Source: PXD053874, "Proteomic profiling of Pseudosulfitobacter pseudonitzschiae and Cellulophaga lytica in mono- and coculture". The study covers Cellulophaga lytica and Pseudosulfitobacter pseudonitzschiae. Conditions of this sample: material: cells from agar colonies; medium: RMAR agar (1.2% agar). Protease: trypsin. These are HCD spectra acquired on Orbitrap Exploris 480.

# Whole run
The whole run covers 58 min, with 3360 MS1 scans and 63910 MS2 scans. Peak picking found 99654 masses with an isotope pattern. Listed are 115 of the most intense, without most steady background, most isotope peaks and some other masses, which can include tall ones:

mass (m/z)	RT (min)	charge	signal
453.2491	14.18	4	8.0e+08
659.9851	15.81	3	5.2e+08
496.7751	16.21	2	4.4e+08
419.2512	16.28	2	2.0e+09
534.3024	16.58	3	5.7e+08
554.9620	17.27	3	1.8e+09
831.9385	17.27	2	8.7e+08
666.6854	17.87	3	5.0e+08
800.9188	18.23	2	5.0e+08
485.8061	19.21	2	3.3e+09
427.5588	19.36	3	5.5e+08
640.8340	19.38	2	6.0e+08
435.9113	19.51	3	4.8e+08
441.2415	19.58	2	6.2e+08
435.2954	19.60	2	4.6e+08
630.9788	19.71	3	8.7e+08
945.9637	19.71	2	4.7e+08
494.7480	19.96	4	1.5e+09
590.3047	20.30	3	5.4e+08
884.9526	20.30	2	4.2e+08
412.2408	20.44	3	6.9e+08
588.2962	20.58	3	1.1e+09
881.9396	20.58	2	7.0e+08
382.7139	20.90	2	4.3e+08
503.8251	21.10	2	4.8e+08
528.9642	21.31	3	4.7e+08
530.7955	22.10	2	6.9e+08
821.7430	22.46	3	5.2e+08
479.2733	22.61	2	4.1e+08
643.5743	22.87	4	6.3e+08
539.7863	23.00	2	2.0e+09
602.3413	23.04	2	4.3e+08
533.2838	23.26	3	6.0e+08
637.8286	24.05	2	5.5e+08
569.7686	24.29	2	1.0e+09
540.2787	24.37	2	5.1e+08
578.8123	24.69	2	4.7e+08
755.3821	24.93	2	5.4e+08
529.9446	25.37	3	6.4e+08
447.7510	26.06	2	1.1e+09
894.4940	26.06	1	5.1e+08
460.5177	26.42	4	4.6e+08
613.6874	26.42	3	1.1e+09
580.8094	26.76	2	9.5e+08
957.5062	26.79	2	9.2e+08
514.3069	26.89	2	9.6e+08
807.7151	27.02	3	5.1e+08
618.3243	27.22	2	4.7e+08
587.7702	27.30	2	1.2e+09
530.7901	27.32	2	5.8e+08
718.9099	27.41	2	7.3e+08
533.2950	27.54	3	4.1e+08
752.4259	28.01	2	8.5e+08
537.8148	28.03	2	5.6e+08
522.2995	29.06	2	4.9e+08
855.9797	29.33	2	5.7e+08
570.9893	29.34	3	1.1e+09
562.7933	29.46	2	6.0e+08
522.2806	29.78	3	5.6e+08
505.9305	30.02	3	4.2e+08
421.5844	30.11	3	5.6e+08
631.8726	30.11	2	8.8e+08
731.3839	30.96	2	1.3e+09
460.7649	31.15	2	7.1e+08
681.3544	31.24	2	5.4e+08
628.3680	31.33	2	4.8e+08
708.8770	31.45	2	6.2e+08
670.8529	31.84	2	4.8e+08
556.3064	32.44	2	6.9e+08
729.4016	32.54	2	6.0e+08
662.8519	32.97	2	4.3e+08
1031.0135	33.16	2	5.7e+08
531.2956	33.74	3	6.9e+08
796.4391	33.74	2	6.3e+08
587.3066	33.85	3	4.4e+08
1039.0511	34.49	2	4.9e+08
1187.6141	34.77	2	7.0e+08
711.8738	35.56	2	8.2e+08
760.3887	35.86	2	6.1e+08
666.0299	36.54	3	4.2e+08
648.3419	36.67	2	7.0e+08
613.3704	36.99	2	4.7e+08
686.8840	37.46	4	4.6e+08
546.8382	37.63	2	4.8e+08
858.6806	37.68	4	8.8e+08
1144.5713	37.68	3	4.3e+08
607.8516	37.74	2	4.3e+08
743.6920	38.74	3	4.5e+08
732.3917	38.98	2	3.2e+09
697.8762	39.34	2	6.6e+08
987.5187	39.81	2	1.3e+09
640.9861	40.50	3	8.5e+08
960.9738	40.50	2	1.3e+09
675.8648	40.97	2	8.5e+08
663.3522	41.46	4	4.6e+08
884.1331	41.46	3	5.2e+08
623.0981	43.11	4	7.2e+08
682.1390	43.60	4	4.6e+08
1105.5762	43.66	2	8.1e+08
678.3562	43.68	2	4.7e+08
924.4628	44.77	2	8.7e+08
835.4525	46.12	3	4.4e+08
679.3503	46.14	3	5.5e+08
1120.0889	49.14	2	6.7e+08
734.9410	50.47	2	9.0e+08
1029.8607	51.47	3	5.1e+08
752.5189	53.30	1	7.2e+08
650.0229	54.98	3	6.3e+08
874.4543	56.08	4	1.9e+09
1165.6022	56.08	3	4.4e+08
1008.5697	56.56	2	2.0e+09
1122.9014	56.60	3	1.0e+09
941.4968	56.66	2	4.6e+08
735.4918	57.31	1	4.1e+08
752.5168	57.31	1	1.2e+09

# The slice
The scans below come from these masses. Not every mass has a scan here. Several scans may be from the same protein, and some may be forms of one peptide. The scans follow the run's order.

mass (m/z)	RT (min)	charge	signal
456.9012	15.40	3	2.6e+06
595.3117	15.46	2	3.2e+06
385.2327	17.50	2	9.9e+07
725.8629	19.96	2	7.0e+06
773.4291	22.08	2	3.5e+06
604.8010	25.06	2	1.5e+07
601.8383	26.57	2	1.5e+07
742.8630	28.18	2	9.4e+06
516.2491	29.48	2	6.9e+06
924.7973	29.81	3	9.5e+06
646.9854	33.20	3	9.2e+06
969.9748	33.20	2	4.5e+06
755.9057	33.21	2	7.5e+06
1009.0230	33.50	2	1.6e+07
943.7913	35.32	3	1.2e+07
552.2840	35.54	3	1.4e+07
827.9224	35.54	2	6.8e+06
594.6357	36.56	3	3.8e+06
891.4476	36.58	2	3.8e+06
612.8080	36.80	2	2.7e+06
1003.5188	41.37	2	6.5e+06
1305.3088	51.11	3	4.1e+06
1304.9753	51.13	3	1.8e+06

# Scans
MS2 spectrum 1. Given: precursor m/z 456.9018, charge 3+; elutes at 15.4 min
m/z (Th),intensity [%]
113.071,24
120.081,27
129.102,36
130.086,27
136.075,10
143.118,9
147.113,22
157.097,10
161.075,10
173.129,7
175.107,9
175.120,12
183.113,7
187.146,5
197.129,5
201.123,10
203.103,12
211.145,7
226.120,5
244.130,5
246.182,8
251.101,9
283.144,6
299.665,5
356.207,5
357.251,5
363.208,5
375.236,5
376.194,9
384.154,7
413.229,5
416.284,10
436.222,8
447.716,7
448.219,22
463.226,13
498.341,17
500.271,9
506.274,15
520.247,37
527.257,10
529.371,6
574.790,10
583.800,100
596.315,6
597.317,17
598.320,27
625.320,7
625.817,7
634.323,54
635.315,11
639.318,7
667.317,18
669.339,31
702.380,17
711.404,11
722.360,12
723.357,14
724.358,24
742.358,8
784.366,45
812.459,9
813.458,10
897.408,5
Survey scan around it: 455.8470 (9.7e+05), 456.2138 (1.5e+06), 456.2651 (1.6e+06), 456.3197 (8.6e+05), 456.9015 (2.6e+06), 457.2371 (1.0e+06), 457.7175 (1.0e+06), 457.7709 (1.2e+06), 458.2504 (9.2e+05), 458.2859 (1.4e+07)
Interpretation: TTLRTEFGSNSR
Confidence in the match: 0.99
Labelled peaks: [(120.08, "imm F"), (175.11, "a2"), (175.12, "y1"), (203.10, "b2"), (376.19, "y3"), (463.23, "y4"), (520.25, "y5"), (527.26, "y9²⁺"), (574.79, "y10-H2O²⁺"), (583.80, "y10²⁺"), (625.32, "y11-H2O²⁺"), (625.82, "y11-NH3²⁺"), (634.32, "y11²⁺"), (667.32, "y6"), (702.38, "b6"), (897.41, "y8")]

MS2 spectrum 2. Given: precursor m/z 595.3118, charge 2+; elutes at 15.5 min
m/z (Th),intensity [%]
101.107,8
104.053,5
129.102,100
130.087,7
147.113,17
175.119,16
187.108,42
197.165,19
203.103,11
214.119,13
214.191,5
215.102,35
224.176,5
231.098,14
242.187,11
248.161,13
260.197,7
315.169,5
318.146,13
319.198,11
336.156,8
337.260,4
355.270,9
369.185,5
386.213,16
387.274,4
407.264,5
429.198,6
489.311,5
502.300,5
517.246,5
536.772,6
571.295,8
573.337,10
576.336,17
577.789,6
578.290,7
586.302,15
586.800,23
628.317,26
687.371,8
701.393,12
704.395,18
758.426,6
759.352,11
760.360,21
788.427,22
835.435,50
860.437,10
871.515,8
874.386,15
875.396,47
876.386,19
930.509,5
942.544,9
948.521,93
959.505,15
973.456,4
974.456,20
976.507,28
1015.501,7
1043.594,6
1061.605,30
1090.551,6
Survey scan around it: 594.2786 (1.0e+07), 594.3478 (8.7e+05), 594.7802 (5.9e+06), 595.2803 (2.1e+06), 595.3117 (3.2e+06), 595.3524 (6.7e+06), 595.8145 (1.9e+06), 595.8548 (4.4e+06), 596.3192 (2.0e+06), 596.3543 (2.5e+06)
Interpretation: VNTSSQADVLR
Confidence in the match: 0.99
Labelled peaks: [(175.12, "y1"), (214.12, "b2"), (315.17, "b3"), (387.27, "y3"), (502.30, "y4"), (536.77, "y10-H2O²⁺"), (573.34, "y5"), (586.30, "prec-H2O²⁺"), (586.80, "prec-NH3²⁺"), (701.39, "y6"), (788.43, "y7"), (976.51, "y9"), (1015.50, "b10"), (1090.55, "y10")]
Looks chimeric with: KIIMQSGIATK (2+, m/z 595.35): y1 147.11, b2 242.19, y2 248.16, y3 319.20, b3 355.27, y6 576.34, y7 704.40, b7 758.43, y8 835.44, b9 942.54, y9 948.52, b10 1043.59, y10 1061.61

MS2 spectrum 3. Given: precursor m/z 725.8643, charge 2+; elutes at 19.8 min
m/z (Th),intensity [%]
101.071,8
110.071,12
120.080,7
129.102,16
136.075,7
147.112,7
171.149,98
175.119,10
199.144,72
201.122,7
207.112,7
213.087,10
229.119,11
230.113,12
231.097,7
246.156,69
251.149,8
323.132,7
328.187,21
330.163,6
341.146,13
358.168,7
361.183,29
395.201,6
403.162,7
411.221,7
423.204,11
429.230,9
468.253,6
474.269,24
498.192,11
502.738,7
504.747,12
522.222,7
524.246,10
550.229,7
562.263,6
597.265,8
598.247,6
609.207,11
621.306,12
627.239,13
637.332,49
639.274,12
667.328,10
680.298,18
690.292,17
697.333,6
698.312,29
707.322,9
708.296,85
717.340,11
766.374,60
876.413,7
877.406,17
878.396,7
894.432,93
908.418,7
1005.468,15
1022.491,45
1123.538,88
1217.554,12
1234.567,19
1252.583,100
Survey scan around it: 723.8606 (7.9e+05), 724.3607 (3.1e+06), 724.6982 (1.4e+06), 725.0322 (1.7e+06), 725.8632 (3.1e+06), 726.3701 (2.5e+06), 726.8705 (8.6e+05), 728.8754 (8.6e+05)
Interpretation: VVETQQEYLDAR
Confidence in the match: 0.99
Labelled peaks: [(101.07, "imm Q"), (136.08, "imm Y"), (171.15, "a2"), (175.12, "y1"), (199.14, "b2"), (201.12, "internal VE-CO"), (213.09, "internal ET-H2O"), (229.12, "internal VE"), (230.11, "internal TQ"), (231.10, "internal ET"), (246.16, "y2"), (328.19, "b3"), (330.16, "internal VET"), (361.18, "y3"), (411.22, "b4-H2O"), (429.23, "b4"), (474.27, "y4"), (502.74, "y8-H2O²⁺"), (637.33, "y5"), (766.37, "y6"), (876.41, "y7-H2O"), (877.41, "y7-NH3"), (894.43, "y7"), (1005.47, "y8-NH3"), (1022.49, "y8"), (1123.54, "y9"), (1234.57, "y10-H2O"), (1252.58, "y10")]

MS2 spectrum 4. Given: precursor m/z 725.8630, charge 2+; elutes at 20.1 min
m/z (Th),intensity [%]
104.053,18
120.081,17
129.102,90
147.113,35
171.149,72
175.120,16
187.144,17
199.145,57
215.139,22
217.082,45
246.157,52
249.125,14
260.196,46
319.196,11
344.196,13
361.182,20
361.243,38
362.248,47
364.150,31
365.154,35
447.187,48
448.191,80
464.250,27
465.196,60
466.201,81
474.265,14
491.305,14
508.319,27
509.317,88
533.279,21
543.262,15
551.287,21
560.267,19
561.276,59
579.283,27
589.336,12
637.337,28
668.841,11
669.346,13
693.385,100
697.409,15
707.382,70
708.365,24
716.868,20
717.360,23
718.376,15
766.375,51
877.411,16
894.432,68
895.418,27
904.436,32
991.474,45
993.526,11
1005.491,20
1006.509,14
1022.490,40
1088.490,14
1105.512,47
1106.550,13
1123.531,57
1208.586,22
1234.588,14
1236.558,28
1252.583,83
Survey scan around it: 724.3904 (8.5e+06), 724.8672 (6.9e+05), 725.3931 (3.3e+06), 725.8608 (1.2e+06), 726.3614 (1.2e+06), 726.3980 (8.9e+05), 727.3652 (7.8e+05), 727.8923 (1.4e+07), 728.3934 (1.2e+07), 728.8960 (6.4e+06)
The same precursor as scan 3 and at about the same time. Recurring here: that scan's y3, y4, y5, y6, y7, y8, y9 and y10.
Interpretation: VVETQQEYLDAR
Confidence in the match: 0.99
Labelled peaks: [(171.15, "a2"), (175.12, "y1"), (199.15, "b2"), (246.16, "y2"), (361.18, "y3"), (474.27, "y4"), (637.34, "y5"), (716.87, "prec-H2O²⁺"), (717.36, "prec-NH3²⁺"), (766.38, "y6"), (877.41, "y7-NH3"), (894.43, "y7"), (1022.49, "y8"), (1123.53, "y9"), (1234.59, "y10-H2O"), (1252.58, "y10")]

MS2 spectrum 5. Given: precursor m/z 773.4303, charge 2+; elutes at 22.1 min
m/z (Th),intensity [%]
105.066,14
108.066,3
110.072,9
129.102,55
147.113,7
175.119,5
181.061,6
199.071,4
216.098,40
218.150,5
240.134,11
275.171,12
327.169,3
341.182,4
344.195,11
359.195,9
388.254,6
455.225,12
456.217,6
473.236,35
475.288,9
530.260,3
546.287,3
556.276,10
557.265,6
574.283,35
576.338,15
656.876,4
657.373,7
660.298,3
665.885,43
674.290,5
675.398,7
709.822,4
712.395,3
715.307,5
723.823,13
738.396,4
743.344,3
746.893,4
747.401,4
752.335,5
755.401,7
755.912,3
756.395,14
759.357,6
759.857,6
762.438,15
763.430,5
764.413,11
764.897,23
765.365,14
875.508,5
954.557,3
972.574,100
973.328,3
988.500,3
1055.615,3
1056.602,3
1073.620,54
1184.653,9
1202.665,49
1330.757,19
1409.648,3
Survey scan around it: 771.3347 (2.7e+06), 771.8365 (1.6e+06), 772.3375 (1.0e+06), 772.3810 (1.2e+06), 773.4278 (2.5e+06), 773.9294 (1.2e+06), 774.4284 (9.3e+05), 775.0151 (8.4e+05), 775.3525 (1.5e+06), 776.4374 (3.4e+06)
Interpretation: SQKETPLSVTSLGAK
Confidence in the match: 0.99
Labelled peaks: [(129.10, "y1-H2O"), (147.11, "y1"), (199.07, "b2-NH3"), (216.10, "b2"), (218.15, "y2"), (275.17, "y3"), (327.17, "b3-NH3"), (341.18, "internal KET-H2O"), (344.20, "b3"), (359.20, "internal KET"), (388.25, "y4"), (455.23, "b4-H2O"), (473.24, "b4"), (475.29, "y5"), (546.29, "a5"), (556.28, "b5-H2O"), (574.28, "b5"), (576.34, "y6"), (656.88, "y13-H2O²⁺"), (657.37, "y13-NH3²⁺"), (665.89, "y13²⁺"), (675.40, "y7"), (762.44, "y8"), (954.56, "y10-H2O"), (972.57, "y10"), (1055.62, "y11-H2O"), (1056.60, "y11-NH3"), (1073.62, "y11"), (1184.65, "y12-H2O"), (1202.67, "y12"), (1330.76, "y13")]

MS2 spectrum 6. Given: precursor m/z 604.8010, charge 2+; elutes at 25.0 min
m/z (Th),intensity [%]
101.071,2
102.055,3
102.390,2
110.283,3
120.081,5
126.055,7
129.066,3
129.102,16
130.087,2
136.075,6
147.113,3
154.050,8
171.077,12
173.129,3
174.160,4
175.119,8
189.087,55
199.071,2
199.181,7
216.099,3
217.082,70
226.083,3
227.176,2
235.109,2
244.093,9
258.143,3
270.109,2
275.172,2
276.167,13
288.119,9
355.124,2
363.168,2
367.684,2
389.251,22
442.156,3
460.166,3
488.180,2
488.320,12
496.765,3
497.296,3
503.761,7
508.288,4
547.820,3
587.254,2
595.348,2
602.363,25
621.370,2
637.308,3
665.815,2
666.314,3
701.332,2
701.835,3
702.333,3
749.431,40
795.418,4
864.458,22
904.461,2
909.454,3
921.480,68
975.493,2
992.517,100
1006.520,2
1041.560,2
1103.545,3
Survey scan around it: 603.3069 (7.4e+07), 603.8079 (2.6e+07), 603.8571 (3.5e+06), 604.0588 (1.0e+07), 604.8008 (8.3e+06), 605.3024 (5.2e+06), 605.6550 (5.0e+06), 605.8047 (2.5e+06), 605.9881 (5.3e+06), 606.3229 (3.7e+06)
Interpretation: SEAGDFNVITR
Confidence in the match: 0.99
Labelled peaks: [(101.07, "internal AG-CO"), (102.06, "imm E"), (120.08, "imm F"), (129.07, "internal AG"), (175.12, "y1"), (189.09, "a2"), (199.07, "b2-H2O"), (217.08, "b2"), (244.09, "internal AGD"), (270.11, "b3-H2O"), (276.17, "y2"), (288.12, "b3"), (389.25, "y3"), (442.16, "b5-H2O"), (460.17, "b5"), (488.32, "y4"), (496.77, "y9²⁺"), (602.36, "y5"), (749.43, "y6"), (864.46, "y7"), (904.46, "y8-NH3"), (921.48, "y8"), (975.49, "y9-NH3"), (992.52, "y9"), (1103.55, "y10-H2O")]

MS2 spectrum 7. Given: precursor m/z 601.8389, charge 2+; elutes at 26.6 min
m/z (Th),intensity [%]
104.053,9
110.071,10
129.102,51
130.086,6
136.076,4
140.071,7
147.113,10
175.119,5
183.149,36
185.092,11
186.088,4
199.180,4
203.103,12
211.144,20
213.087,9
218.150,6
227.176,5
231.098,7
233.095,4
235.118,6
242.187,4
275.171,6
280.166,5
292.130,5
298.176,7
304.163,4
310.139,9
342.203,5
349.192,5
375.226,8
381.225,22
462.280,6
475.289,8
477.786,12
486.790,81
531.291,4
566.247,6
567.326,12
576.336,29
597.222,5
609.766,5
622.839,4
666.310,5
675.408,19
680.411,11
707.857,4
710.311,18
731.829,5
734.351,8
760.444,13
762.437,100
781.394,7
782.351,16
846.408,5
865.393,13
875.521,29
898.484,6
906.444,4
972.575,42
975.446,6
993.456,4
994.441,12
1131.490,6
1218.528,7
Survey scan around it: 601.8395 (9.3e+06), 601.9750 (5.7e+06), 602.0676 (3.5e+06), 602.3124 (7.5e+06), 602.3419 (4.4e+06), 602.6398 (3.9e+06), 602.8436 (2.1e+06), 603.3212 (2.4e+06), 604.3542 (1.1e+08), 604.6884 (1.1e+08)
Relative to scan 5, this peptide measures about 343.18 Da lighter. Shared peaks include scan 5's y1, y2, y3, y5, y6, y7, y8 and y10. Shifted by that mass: that scan's b5 to 231.10 (b2 here).
Interpretation: ETPLSVTSLGAK
Confidence in the match: 0.99
Labelled peaks: [(129.10, "y1-H2O"), (130.09, "y1-NH3"), (147.11, "y1"), (183.15, "internal PL-CO"), (203.10, "a2"), (211.14, "internal PL"), (213.09, "b2-H2O"), (218.15, "y2"), (231.10, "b2"), (275.17, "y3"), (280.17, "internal PLS-H2O"), (298.18, "internal PLS"), (310.14, "b3-H2O"), (475.29, "y5"), (477.79, "y10-H2O²⁺"), (486.79, "y10²⁺"), (576.34, "y6"), (675.41, "y7"), (762.44, "y8"), (875.52, "y9"), (972.58, "y10")]
Looks chimeric with: LKTMLSHEMGLMEER (3+, m/z 602.30): y1 175.12, b2 242.19, y2 304.16, y6 734.35, y7 865.39, y8 994.44, y9 1131.49, y10 1218.53

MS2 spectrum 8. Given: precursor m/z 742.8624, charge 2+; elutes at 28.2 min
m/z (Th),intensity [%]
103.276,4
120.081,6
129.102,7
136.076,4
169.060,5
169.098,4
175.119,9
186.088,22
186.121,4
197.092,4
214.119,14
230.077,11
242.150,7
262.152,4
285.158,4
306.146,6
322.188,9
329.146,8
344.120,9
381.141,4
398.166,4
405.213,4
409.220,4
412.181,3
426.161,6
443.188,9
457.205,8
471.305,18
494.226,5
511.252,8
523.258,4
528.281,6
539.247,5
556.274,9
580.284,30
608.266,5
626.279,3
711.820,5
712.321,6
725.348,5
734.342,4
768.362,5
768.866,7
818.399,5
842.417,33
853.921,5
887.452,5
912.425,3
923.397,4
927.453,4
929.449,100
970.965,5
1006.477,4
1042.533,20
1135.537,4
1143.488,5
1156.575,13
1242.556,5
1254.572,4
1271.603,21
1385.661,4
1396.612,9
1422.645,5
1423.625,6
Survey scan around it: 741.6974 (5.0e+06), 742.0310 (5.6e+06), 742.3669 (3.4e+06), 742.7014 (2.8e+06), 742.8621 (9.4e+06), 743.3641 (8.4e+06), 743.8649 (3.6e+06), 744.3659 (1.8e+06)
Interpretation: VNDNLSVYGNFSR
Confidence in the match: 0.99
Labelled peaks: [(120.08, "imm F"), (136.08, "imm Y"), (175.12, "y1"), (197.09, "b2-NH3"), (214.12, "b2"), (230.08, "internal ND"), (262.15, "y2"), (329.15, "b3"), (344.12, "internal NDN"), (409.22, "y3"), (426.16, "b4-NH3"), (443.19, "b4"), (457.21, "internal NDNL"), (523.26, "y4"), (528.28, "a5"), (539.25, "b5-NH3"), (556.27, "b5"), (580.28, "y5"), (626.28, "b6-NH3"), (725.35, "b7-NH3"), (734.34, "prec-NH3²⁺"), (842.42, "y7"), (912.43, "y8-NH3"), (929.45, "y8"), (1042.53, "y9"), (1156.58, "y10"), (1254.57, "y11-NH3"), (1271.60, "y11")]

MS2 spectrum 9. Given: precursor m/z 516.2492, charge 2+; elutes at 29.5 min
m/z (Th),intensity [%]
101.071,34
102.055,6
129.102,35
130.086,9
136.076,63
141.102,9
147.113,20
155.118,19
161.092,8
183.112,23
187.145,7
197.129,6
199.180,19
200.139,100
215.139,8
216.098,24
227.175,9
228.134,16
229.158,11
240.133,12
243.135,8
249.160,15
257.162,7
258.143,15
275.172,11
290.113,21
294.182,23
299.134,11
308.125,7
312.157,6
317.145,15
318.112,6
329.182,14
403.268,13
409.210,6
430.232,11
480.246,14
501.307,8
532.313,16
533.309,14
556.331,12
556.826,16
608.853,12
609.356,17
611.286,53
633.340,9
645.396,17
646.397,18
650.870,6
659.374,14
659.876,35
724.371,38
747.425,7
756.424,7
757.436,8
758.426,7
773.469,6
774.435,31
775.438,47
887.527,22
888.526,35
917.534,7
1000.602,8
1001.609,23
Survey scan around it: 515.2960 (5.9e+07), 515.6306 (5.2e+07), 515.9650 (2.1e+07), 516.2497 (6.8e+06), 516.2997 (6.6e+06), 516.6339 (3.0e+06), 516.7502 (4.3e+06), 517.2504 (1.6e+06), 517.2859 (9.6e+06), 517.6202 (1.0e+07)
Interpretation: GSYIMADFK
Confidence in the match: 0.99
Labelled peaks: [(129.10, "y1-H2O"), (130.09, "y1-NH3"), (136.08, "imm Y"), (147.11, "y1"), (290.11, "b3-H2O"), (294.18, "y2"), (308.13, "b3"), (318.11, "internal MAD"), (409.21, "y3"), (480.25, "y4"), (611.29, "y5"), (724.37, "y6")]
Looks chimeric with: NLTSQLIEIEKQK (3+, m/z 515.30): b2 228.13, y2 275.17, b3 329.18, y3 403.27, y4 532.31, y5 645.40, y6 774.44, y8 1000.60

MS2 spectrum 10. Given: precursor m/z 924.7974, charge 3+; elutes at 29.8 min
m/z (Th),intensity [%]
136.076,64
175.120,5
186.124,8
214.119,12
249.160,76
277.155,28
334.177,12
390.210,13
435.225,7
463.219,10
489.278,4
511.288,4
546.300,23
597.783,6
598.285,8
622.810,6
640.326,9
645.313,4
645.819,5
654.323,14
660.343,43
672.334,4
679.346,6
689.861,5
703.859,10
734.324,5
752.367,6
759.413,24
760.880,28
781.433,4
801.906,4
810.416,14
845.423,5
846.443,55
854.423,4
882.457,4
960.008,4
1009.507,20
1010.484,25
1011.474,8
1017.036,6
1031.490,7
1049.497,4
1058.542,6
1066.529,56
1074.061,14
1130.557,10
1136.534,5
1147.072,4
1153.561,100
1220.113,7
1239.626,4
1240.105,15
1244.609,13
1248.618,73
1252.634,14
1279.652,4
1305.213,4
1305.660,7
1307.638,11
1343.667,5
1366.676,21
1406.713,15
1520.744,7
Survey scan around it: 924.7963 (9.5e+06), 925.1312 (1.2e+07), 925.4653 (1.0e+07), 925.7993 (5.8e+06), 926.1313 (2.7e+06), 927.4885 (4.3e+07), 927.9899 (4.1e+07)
Interpretation: YLGEYNNRPSLVNVSGYSVNGVTNR
Confidence in the match: 0.99
Labelled peaks: [(136.08, "imm Y"), (175.12, "y1"), (186.12, "internal VN-CO"), (214.12, "internal VN"), (249.16, "a2"), (277.16, "b2"), (334.18, "b3"), (390.21, "y3"), (435.23, "a4"), (463.22, "b4"), (489.28, "y4"), (511.29, "internal PSLVN"), (546.30, "y5"), (597.78, "b10²⁺"), (598.29, "b10²⁺ iso1"), (645.31, "b11-H2O²⁺"), (645.82, "b11-H2O²⁺ iso1"), (654.32, "b11²⁺"), (660.34, "y6"), (703.86, "b12²⁺"), (752.37, "b13-NH3²⁺"), (759.41, "y7"), (760.88, "b13²⁺"), (801.91, "b14-NH3²⁺"), (810.42, "b14²⁺"), (845.42, "b15-NH3²⁺"), (846.44, "y8"), (960.01, "y18²⁺"), (1009.51, "y9"), (1017.04, "y19²⁺"), (1049.50, "y10-NH3"), (1066.53, "y10"), (1074.06, "y20²⁺"), (1136.53, "y11-NH3"), (1147.07, "y21-NH3²⁺"), (1153.56, "y11"), (1220.11, "y22²⁺"), (1240.11, "y23-NH3²⁺"), (1248.62, "y23²⁺"), (1252.63, "y12"), (1279.65, "a11"), (1307.64, "b11"), (1366.68, "y13"), (1406.71, "b12"), (1520.74, "b13")]

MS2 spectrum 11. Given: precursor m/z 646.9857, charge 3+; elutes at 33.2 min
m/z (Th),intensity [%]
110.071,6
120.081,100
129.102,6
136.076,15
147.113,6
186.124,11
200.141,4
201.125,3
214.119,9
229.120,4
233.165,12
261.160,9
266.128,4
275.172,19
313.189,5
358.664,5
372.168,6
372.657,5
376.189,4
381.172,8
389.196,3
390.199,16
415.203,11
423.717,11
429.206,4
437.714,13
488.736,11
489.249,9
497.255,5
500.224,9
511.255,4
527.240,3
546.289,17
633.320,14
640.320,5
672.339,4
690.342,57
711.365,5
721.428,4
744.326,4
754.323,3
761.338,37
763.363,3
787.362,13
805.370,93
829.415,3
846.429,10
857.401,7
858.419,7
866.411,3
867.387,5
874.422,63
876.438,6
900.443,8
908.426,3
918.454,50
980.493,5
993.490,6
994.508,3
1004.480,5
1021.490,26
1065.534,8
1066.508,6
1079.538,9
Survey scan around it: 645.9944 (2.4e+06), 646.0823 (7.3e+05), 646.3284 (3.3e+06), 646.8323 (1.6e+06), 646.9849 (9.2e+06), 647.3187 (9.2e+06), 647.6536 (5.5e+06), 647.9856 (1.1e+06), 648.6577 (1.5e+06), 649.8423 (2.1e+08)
Interpretation: YAHQFNLFLDGSGVDGAK
Confidence in the match: 0.99
Labelled peaks: [(110.07, "imm H"), (120.08, "imm F"), (129.10, "y1-H2O"), (136.08, "imm Y"), (147.11, "y1"), (200.14, "y2-H2O"), (201.13, "y2-NH3"), (229.12, "internal LD"), (233.17, "internal LF-CO"), (261.16, "internal LF"), (266.13, "internal HQ"), (275.17, "y3"), (372.17, "b3"), (372.66, "b6-NH3²⁺"), (376.19, "internal FLD"), (381.17, "b6²⁺"), (390.20, "y4"), (429.21, "b7-NH3²⁺"), (437.71, "b7²⁺"), (500.22, "b4"), (527.24, "internal HQFN"), (546.29, "y6"), (633.32, "y7"), (690.34, "y8"), (761.34, "b6"), (787.36, "y9-H2O"), (805.37, "y9"), (846.43, "a7"), (857.40, "b7-NH3"), (874.42, "b7"), (900.44, "y10-H2O"), (918.45, "y10"), (993.49, "a8"), (1021.49, "b8")]

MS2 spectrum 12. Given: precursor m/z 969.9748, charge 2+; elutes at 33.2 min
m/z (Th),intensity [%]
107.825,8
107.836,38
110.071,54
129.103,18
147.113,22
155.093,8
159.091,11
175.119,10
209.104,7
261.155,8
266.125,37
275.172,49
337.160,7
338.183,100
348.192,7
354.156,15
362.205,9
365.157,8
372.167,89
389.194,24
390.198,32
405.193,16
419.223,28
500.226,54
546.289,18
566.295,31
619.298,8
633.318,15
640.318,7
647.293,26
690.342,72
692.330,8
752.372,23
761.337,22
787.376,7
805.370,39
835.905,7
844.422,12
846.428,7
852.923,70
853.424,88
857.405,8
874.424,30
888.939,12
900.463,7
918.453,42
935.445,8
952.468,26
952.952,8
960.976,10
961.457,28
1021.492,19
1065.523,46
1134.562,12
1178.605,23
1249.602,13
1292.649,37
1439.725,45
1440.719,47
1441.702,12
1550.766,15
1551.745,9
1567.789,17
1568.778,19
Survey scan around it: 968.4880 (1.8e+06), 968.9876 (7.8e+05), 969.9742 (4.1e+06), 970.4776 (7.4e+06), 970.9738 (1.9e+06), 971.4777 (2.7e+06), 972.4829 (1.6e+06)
The same neutral mass as scan 11, at another charge and at about the same time. The peaks in common include scan 11's y1, y3, y4, y6, y7, y8, y9 and y10.
Interpretation: YAHQFNLFLDGSGVDGAK
Confidence in the match: 0.99
Labelled peaks: [(110.07, "imm H"), (129.10, "y1-H2O"), (147.11, "y1"), (209.10, "internal AH"), (266.13, "internal HQ"), (275.17, "y3"), (337.16, "internal AHQ"), (354.16, "b3-H2O"), (372.17, "b3"), (390.20, "y4"), (500.23, "b4"), (546.29, "y6"), (619.30, "a5"), (633.32, "y7"), (647.29, "b5"), (690.34, "y8"), (761.34, "b6"), (805.37, "y9"), (846.43, "a7"), (852.92, "y16²⁺"), (853.42, "y16²⁺ iso1"), (874.42, "b7"), (918.45, "y10"), (961.46, "prec-NH3²⁺"), (1021.49, "b8"), (1065.52, "y11"), (1178.61, "y12"), (1249.60, "b10"), (1292.65, "y13"), (1439.73, "y14"), (1440.72, "y14 iso1"), (1567.79, "y15")]

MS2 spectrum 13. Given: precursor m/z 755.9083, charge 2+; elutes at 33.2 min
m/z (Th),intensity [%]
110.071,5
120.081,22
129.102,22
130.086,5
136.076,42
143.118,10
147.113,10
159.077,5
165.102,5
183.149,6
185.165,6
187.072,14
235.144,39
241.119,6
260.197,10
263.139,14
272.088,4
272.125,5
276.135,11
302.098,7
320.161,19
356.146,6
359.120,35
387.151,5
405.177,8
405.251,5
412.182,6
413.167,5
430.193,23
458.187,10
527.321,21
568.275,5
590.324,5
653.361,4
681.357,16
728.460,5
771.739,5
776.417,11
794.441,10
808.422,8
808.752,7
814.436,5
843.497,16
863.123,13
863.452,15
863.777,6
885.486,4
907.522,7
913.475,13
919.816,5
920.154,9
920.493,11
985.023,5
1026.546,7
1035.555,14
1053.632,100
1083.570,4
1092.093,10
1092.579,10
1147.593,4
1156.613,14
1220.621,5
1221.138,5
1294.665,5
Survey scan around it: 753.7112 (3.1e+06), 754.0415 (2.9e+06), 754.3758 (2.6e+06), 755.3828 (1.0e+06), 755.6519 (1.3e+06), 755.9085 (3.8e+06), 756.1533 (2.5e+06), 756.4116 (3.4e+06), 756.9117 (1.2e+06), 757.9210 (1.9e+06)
Interpretation: DADGVPIDGANIIIK
Confidence in the match: 0.99
Labelled peaks: [(129.10, "y1-H2O"), (130.09, "y1-NH3"), (147.11, "y1"), (159.08, "a2"), (187.07, "b2"), (260.20, "y2"), (272.13, "internal DGV"), (302.10, "b3"), (359.12, "b4"), (430.19, "a5"), (458.19, "b5"), (527.32, "y10²⁺"), (568.28, "internal PIDGAN"), (728.46, "y7"), (843.50, "y8"), (1053.63, "y10")]

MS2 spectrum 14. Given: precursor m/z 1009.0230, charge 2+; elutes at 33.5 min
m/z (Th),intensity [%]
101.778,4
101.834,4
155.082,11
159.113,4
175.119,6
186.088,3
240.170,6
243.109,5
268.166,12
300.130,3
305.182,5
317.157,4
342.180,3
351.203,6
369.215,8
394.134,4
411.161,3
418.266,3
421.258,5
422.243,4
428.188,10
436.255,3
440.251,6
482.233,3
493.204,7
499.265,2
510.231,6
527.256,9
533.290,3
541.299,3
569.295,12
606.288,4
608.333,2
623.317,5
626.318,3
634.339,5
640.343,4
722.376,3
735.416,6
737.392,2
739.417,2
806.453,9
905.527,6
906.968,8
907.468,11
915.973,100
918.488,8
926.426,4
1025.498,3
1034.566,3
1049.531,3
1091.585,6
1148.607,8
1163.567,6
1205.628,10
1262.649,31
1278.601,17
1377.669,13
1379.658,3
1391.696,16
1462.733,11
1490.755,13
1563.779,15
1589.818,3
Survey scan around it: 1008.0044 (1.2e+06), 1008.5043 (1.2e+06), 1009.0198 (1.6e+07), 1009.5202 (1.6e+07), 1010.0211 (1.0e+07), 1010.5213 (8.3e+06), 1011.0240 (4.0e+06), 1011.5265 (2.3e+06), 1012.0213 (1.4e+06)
Interpretation: SVPGITAEGGGGEVASNIFVR
Confidence in the match: 0.99
Labelled peaks: [(155.08, "internal PG"), (159.11, "a2"), (175.12, "y1"), (268.17, "internal PGI"), (369.22, "internal PGIT"), (421.26, "y3"), (436.26, "b5-H2O"), (440.25, "internal PGITA"), (569.30, "internal PGITAE"), (623.32, "y13-NH3²⁺"), (735.42, "y6"), (737.39, "b8-H2O"), (806.45, "y7"), (905.53, "y8"), (906.97, "y19-H2O²⁺"), (907.47, "y19-NH3²⁺"), (915.97, "y19²⁺"), (1034.57, "y9"), (1091.59, "y10"), (1148.61, "y11"), (1205.63, "y12"), (1262.65, "y13"), (1391.70, "y14"), (1462.73, "y15"), (1563.78, "y16")]
Looks chimeric with: ANNQVLVDNMGNLTDLSAK (2+, m/z 1009.01): b2 186.09, b3 300.13, y3 305.18, y4 418.27, b4 428.19, b5 527.26, y6 634.34, b6 640.34, y9 918.49, y10 1049.53, y11 1163.57, y12 1278.60, y13 1377.67, y14 1490.76, y15 1589.82

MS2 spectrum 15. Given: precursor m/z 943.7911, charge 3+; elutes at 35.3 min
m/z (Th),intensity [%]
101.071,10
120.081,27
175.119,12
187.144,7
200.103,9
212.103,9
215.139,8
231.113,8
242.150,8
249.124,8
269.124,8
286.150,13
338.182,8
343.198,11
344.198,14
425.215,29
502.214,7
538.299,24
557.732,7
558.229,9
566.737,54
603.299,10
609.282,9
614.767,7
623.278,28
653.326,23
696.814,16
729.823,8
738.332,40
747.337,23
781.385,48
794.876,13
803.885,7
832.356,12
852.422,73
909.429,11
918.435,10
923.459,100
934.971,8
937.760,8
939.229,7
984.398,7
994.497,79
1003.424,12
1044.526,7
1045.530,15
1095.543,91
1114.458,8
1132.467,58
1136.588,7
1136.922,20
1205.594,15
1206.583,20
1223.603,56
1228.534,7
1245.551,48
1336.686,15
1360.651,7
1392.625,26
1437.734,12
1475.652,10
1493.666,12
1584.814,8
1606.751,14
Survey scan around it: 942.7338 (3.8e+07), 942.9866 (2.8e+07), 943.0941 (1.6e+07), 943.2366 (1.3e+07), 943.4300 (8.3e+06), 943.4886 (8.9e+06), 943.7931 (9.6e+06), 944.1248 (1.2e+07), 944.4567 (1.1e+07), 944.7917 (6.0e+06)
Interpretation: ERPYGNDGNEIFTLQTAAAQDISYR
Confidence in the match: 0.99
Labelled peaks: [(101.07, "imm Q"), (120.08, "imm F"), (175.12, "y1"), (187.14, "internal TL-CO"), (200.10, "internal AQ"), (215.14, "internal TL"), (231.11, "internal FT-H2O"), (242.15, "internal LQ"), (249.12, "internal FT"), (269.12, "b2-NH3"), (286.15, "b2"), (338.18, "y2"), (343.20, "internal TLQ"), (425.22, "y3"), (502.21, "b9²⁺"), (538.30, "y4"), (557.73, "b10-H2O²⁺"), (558.23, "b10-NH3²⁺"), (566.74, "b10²⁺"), (614.77, "b11-NH3²⁺"), (623.28, "b11²⁺"), (653.33, "y5"), (696.81, "b12²⁺"), (738.33, "b13-H2O²⁺"), (747.34, "b13²⁺"), (781.39, "y6"), (794.88, "b14-H2O²⁺"), (803.89, "b14²⁺"), (832.36, "b7"), (852.42, "y7"), (909.43, "b16-H2O²⁺"), (918.44, "b16²⁺"), (923.46, "y8"), (994.50, "y9"), (1003.42, "b9"), (1095.54, "y10"), (1114.46, "b10-H2O"), (1132.47, "b10"), (1205.59, "y11-H2O"), (1206.58, "y11-NH3"), (1223.60, "y11"), (1228.53, "b11-NH3"), (1245.55, "b11"), (1336.69, "y12"), (1392.63, "b12"), (1437.73, "y13"), (1475.65, "b13-H2O"), (1493.67, "b13"), (1584.81, "y14"), (1606.75, "b14")]

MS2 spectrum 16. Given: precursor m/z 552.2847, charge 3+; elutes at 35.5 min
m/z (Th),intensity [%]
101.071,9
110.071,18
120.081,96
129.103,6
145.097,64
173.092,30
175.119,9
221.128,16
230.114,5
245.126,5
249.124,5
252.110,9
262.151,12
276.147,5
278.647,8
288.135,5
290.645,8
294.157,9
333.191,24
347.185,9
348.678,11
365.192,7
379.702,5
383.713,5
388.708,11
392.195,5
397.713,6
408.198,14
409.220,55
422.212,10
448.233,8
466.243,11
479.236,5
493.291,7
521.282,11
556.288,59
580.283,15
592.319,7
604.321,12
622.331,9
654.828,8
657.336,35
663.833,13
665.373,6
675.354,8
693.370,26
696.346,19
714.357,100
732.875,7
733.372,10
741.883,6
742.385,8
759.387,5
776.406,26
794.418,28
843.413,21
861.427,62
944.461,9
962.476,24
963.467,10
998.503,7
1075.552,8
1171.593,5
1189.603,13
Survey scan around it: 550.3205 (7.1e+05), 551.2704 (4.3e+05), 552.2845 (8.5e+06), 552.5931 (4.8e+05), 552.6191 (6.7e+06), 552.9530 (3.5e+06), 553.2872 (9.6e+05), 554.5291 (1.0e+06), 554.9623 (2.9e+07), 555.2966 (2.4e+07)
Interpretation: TAGVHNLTFGTFFSR
Confidence in the match: 0.99
Labelled peaks: [(110.07, "imm H"), (120.08, "imm F"), (145.10, "a2"), (173.09, "b2"), (175.12, "y1"), (221.13, "internal TF-CO"), (230.11, "b3"), (245.13, "y2-NH3"), (249.12, "internal TF"), (252.11, "internal HN"), (262.15, "y2"), (278.65, "y4²⁺"), (290.65, "b6²⁺"), (294.16, "internal GVH"), (347.19, "b7²⁺"), (348.68, "y6-H2O²⁺"), (365.19, "internal HNL"), (388.71, "b8-H2O²⁺"), (392.20, "y3-NH3"), (397.71, "b8²⁺"), (408.20, "internal GVHN"), (409.22, "y3"), (422.21, "y7-H2O²⁺"), (448.23, "b5-H2O"), (466.24, "b5"), (556.29, "y4"), (580.28, "b6"), (654.83, "y11-H2O²⁺"), (657.34, "y5"), (663.83, "y11²⁺"), (665.37, "a7"), (675.35, "b7-H2O"), (693.37, "b7"), (696.35, "y6-H2O"), (714.36, "y6"), (732.88, "y13-H2O²⁺"), (733.37, "y13-NH3²⁺"), (741.88, "y13²⁺"), (742.39, "y13²⁺ iso1"), (776.41, "b8-H2O"), (794.42, "b8"), (843.41, "y7-H2O"), (861.43, "y7"), (944.46, "y8-H2O"), (962.48, "y8"), (998.50, "b10"), (1075.55, "y9"), (1171.59, "y10-H2O"), (1189.60, "y10")]

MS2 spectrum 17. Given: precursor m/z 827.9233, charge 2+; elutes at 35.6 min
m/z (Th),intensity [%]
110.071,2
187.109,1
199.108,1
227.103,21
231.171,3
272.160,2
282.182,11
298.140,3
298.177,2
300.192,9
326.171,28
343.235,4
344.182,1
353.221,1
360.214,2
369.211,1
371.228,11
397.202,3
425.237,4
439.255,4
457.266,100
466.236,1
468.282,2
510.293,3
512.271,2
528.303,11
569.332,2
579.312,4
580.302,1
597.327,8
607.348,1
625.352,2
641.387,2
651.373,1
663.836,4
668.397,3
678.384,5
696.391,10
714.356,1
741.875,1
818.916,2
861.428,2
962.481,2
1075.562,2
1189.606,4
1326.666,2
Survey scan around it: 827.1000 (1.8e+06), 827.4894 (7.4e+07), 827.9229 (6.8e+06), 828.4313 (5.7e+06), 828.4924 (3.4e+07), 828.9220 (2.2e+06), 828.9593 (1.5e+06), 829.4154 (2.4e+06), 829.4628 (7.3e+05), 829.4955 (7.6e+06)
The same neutral mass as scan 16, in a different charge state and at about the same time. Recurring here: scan 16's y6, y7, y8, y9, y10, y11²⁺ and y13²⁺.
Interpretation: TAGVHNLTFGTFFSR
Confidence in the match: 0.90
Labelled peaks: [(110.07, "imm H"), (663.84, "y11²⁺"), (714.36, "y6"), (741.88, "y13²⁺"), (818.92, "prec-H2O²⁺"), (861.43, "y7"), (962.48, "y8"), (1075.56, "y9"), (1189.61, "y10"), (1326.67, "y11")]

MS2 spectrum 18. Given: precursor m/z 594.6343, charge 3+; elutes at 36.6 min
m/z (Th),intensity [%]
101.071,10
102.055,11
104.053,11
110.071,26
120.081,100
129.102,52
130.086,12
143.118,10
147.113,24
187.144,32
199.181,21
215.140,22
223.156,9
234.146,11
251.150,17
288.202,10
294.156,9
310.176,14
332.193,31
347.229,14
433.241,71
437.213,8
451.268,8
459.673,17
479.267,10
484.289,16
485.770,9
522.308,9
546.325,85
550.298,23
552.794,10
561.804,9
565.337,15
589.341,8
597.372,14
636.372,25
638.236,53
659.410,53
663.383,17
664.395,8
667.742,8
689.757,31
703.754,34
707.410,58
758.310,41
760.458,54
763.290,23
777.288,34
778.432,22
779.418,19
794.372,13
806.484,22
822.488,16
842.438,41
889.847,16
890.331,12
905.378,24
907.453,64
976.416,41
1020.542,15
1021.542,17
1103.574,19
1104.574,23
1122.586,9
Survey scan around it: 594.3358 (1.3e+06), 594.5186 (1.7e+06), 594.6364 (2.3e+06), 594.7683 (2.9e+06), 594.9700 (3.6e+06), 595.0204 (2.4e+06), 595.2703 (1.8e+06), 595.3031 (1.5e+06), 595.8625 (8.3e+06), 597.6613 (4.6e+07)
Interpretation: GHVYADDFAVAAAALYK
Confidence in the match: 0.99
Labelled peaks: [(110.07, "imm H"), (120.08, "imm F"), (129.10, "y1-H2O"), (130.09, "y1-NH3"), (147.11, "y1"), (294.16, "b3"), (310.18, "y2"), (565.34, "y5"), (636.37, "y6"), (707.41, "y7"), (758.31, "b7"), (806.48, "y8"), (905.38, "b8"), (976.42, "b9"), (1122.59, "y11-NH3")]
Looks chimeric with: LIDHAIDELTLITGQK (3+, m/z 594.00): y3 332.19, y4 433.24, y5 546.33, b5 550.30, y6 659.41, b6 663.38, y7 760.46, b8 907.45, b9 1020.54

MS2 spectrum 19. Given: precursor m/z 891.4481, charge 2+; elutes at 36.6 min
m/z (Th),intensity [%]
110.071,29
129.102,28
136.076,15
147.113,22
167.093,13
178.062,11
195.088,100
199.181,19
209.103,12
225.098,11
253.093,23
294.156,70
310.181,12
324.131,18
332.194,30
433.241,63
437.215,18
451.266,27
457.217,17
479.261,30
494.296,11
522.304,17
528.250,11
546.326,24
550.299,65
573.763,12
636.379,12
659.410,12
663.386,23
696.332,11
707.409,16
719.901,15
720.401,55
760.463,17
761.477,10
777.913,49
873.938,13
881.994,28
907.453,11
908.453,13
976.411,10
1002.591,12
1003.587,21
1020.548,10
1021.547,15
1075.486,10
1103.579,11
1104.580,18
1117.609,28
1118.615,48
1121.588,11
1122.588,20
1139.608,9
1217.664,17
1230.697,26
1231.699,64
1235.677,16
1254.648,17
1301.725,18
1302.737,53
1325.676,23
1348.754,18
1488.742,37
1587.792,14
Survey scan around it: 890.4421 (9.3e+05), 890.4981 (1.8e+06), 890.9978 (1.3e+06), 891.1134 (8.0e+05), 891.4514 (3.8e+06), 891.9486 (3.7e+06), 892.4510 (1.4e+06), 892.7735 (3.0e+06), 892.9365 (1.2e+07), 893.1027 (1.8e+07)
The same neutral mass as scan 18, in a different charge state and at about the same time. Recurring here: scan 18's b3, b9, y1, y2, y6 and y7.
Interpretation: GHVYADDFAVAAAALYK
Confidence in the match: 0.99
Labelled peaks: [(110.07, "imm H"), (129.10, "y1-H2O"), (136.08, "imm Y"), (147.11, "y1"), (167.09, "a2"), (195.09, "b2"), (294.16, "b3"), (310.18, "y2"), (457.22, "b4"), (494.30, "y4"), (528.25, "b5"), (573.76, "b11²⁺"), (636.38, "y6"), (707.41, "y7"), (976.41, "b9"), (1075.49, "b10"), (1121.59, "y11-H2O"), (1122.59, "y11-NH3"), (1139.61, "y11"), (1254.65, "y12"), (1325.68, "y13"), (1488.74, "y14"), (1587.79, "y15")]
Looks chimeric with: LIDHAIDELTLITGQK (2+, m/z 890.50): y3 332.19, y4 433.24, b4 479.26, y5 546.33, b5 550.30, y6 659.41, b6 663.39, b8 907.45, y10 1117.61, y11 1230.70, y12 1301.73

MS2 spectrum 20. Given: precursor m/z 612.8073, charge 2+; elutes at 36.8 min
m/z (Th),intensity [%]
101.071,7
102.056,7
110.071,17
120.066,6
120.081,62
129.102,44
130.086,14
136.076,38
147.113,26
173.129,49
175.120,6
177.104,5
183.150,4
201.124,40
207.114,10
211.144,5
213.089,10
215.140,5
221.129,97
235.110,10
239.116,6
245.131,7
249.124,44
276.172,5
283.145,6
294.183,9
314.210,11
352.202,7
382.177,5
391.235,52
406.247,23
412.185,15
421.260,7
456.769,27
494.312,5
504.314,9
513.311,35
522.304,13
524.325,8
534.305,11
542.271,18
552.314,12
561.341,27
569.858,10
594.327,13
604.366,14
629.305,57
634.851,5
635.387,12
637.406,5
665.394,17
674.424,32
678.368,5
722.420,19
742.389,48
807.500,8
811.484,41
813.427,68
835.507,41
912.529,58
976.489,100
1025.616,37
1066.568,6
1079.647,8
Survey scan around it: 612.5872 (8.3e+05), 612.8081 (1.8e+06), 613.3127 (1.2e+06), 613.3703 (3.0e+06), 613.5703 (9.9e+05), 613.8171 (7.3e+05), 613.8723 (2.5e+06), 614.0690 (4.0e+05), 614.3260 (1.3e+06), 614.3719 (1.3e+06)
Interpretation: TFYALSGFYR
Confidence in the match: 0.99
Labelled peaks: [(120.08, "imm F"), (136.08, "imm Y"), (175.12, "y1"), (221.13, "a2"), (249.12, "b2"), (382.18, "internal FYA"), (412.19, "b3"), (542.27, "y4"), (629.31, "y5"), (742.39, "y6"), (813.43, "y7"), (976.49, "y8")]
Looks chimeric with: SLLTHLGLPFK (2+, m/z 613.37): y1 147.11, b2 201.12, y2 294.18, b3 314.21, y3 391.24, y4 504.31, b5 552.31, y5 561.34, y6 674.42, b7 722.42, y7 811.48, b8 835.51, y8 912.53, y9 1025.62

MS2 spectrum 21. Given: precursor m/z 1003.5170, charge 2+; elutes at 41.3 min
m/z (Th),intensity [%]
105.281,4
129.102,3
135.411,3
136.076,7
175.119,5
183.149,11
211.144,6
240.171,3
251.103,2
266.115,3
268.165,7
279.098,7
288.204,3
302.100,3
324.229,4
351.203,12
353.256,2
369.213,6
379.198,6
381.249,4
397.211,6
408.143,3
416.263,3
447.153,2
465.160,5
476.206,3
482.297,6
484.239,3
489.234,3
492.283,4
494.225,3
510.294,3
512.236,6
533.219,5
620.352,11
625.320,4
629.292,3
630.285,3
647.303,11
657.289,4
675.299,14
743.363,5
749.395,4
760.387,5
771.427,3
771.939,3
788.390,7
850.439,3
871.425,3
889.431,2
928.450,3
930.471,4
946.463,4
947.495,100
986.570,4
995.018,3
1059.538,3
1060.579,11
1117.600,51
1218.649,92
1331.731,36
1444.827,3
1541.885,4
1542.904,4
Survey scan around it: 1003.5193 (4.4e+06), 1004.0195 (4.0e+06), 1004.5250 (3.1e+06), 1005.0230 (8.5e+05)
Interpretation: YDEGPIITGLPTEGFQLR
Confidence in the match: 0.99
Labelled peaks: [(136.08, "imm Y"), (175.12, "y1"), (183.15, "internal PI-CO"), (211.14, "internal PI"), (251.10, "a2"), (268.17, "internal GPI"), (279.10, "b2"), (288.20, "y2"), (302.10, "internal DEG"), (324.23, "internal PII"), (369.21, "internal TGLP"), (381.25, "internal GPII"), (397.21, "internal EGPI"), (408.14, "b3"), (416.26, "y3"), (447.15, "b4-H2O"), (465.16, "b4"), (482.30, "internal PIITG"), (620.35, "y5"), (647.30, "a6"), (657.29, "b6-H2O"), (675.30, "b6"), (749.40, "y6"), (760.39, "a7"), (788.39, "b7"), (850.44, "y7"), (871.43, "b8-H2O"), (889.43, "b8"), (928.45, "b9-H2O"), (930.47, "y8-NH3"), (947.50, "y8"), (1059.54, "b10"), (1060.58, "y9"), (1117.60, "y10"), (1218.65, "y11"), (1331.73, "y12"), (1444.83, "y13")]

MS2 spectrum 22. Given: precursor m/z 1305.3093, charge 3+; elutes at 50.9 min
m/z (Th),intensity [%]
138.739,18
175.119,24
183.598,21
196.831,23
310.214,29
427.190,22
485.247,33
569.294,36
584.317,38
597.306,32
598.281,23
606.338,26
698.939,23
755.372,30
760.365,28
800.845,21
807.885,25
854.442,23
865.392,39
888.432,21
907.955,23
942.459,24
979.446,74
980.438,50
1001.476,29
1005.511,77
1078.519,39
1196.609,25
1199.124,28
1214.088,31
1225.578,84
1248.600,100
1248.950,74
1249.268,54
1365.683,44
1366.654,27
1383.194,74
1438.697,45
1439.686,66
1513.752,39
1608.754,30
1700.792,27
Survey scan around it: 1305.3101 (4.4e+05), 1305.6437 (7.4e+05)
Interpretation: GLPSGGQYQFNPLQIDGMPVLSTFGLN[Deamidated]SSAHDVYFR
Confidence in the match: 0.45
Could also be: GLPSGGQYQFNPLQ[Deamidated]IDGMPVLSTFGLNSSAHDVYFR, 0.25; GLPSGGQYQFNPLQIDGMPVLSTFGLNSSAHDVYFR with an M+1 precursor, 0.10; GLPSGGQYQFN[Deamidated]PLQIDGMPVLSTFGLNSSAHDVYFR, 0.05
A deamidated peptide is hard to tell from a heavier isotope of the unmodified one.
Labelled peaks for the first candidate: [(175.12, "y1"), (310.21, "internal PVL"), (485.25, "y3"), (584.32, "y4"), (597.31, "b7"), (760.37, "b8"), (807.89, "y14²⁺"), (888.43, "b9"), (907.96, "y16²⁺"), (1214.09, "y22²⁺"), (1248.60, "y34³⁺"), (1366.65, "y12"), (1383.19, "y25²⁺"), (1513.75, "y27²⁺")]

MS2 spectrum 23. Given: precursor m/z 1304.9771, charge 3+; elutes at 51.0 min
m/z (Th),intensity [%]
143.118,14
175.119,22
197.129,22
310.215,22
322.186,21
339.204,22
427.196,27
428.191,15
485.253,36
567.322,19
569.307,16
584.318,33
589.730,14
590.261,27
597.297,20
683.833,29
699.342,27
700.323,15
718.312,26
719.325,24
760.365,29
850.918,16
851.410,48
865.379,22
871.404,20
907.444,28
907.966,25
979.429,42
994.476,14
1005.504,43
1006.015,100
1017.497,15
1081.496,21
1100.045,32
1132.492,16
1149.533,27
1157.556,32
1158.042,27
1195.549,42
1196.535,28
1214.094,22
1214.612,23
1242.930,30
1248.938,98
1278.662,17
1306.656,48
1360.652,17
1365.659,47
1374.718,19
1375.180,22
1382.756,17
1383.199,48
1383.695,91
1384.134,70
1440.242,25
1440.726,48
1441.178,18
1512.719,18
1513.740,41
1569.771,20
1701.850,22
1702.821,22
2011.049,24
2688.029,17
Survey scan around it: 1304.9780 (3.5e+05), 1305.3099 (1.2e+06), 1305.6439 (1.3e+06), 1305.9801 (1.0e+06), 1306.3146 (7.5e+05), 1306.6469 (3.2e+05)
Interpretation: GLPSGGQYQFNPLQIDGMPVLSTFGLNSSAHDVYFR
Confidence in the match: 0.90
Labelled peaks: [(143.12, "a2"), (175.12, "y1"), (310.22, "internal PVL"), (322.19, "y2"), (339.20, "internal PLQ"), (427.20, "internal PSGGQ"), (485.25, "y3"), (569.31, "a7"), (584.32, "y4"), (590.26, "internal PSGGQY"), (597.30, "b7"), (699.34, "y5"), (760.37, "b8"), (850.92, "y15²⁺"), (871.40, "b9-NH3"), (907.44, "y7"), (994.48, "y8"), (1005.50, "y18²⁺"), (1017.50, "b10-H2O"), (1081.50, "y9"), (1132.49, "b11-NH3"), (1149.53, "b11"), (1195.55, "y10"), (1365.66, "y12"), (1512.72, "y13")]

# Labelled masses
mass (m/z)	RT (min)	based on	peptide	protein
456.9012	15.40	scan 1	TTLRTEFGSNSR	TonB-dependent receptor plug (F0RBS1)
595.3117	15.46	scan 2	VNTSSQADVLR	TonB-dependent receptor plug (F0RBS1)
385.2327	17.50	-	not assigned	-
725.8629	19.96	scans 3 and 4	VVETQQEYLDAR	TonB-dependent receptor plug (F0RBS1)
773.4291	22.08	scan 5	SQKETPLSVTSLGAK	TonB-dependent receptor plug (F0RBS1)
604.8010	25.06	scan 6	SEAGDFNVITR	TonB-dependent receptor plug (F0RBS1)
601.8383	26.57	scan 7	ETPLSVTSLGAK	TonB-dependent receptor plug (F0RBS1)
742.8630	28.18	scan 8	VNDNLSVYGNFSR	TonB-dependent receptor plug (F0RBS1)
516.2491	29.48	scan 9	GSYIMADFK	TonB-dependent receptor plug (F0RBS1)
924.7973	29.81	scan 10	YLGEYNNRPSLVNVSGYSVNGVTNR	TonB-dependent receptor plug (F0RBS1)
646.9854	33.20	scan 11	YAHQFNLFLDGSGVDGAK	TonB-dependent receptor plug (F0RBS1)
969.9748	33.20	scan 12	YAHQFNLFLDGSGVDGAK	TonB-dependent receptor plug (F0RBS1)
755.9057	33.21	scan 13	DADGVPIDGANIIIK	TonB-dependent receptor plug (F0RBS1)
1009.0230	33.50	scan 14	SVPGITAEGGGGEVASNIFVR	TonB-dependent receptor plug (F0RBS1)
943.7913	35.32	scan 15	ERPYGNDGNEIFTLQTAAAQDISYR	TonB-dependent receptor plug (F0RBS1)
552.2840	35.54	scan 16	TAGVHNLTFGTFFSR	TonB-dependent receptor plug (F0RBS1)
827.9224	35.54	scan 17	TAGVHNLTFGTFFSR	TonB-dependent receptor plug (F0RBS1)
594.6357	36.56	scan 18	GHVYADDFAVAAAALYK	TonB-dependent receptor plug (F0RBS1)
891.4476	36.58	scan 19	GHVYADDFAVAAAALYK	TonB-dependent receptor plug (F0RBS1)
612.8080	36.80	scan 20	TFYALSGFYR	TonB-dependent receptor plug (F0RBS1)
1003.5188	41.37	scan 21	YDEGPIITGLPTEGFQLR	TonB-dependent receptor plug (F0RBS1)
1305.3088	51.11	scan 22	GLPSGGQYQFNPLQIDGMPVLSTFGLN[Deamidated]SSAHDVYFR (uncertain)	TonB-dependent receptor plug (F0RBS1)
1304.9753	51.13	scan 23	GLPSGGQYQFNPLQIDGMPVLSTFGLNSSAHDVYFR	TonB-dependent receptor plug (F0RBS1)

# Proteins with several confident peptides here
- Scans 1, 2, 3, 4, 5, 6, 7, 8, 9, 10, 11, 12, 13, 14, 15, 16, 17, 18, 19, 20, 21, 22 and 23: 18 peptides of TonB-dependent receptor plug (Celly_0703, F0RBS1). These scans cover residues 29-43, 116-130, 135-202, 243-254, 272-299, 336-360, 378-386, 404-433, 478-528 and 601-630 of its 864 residues.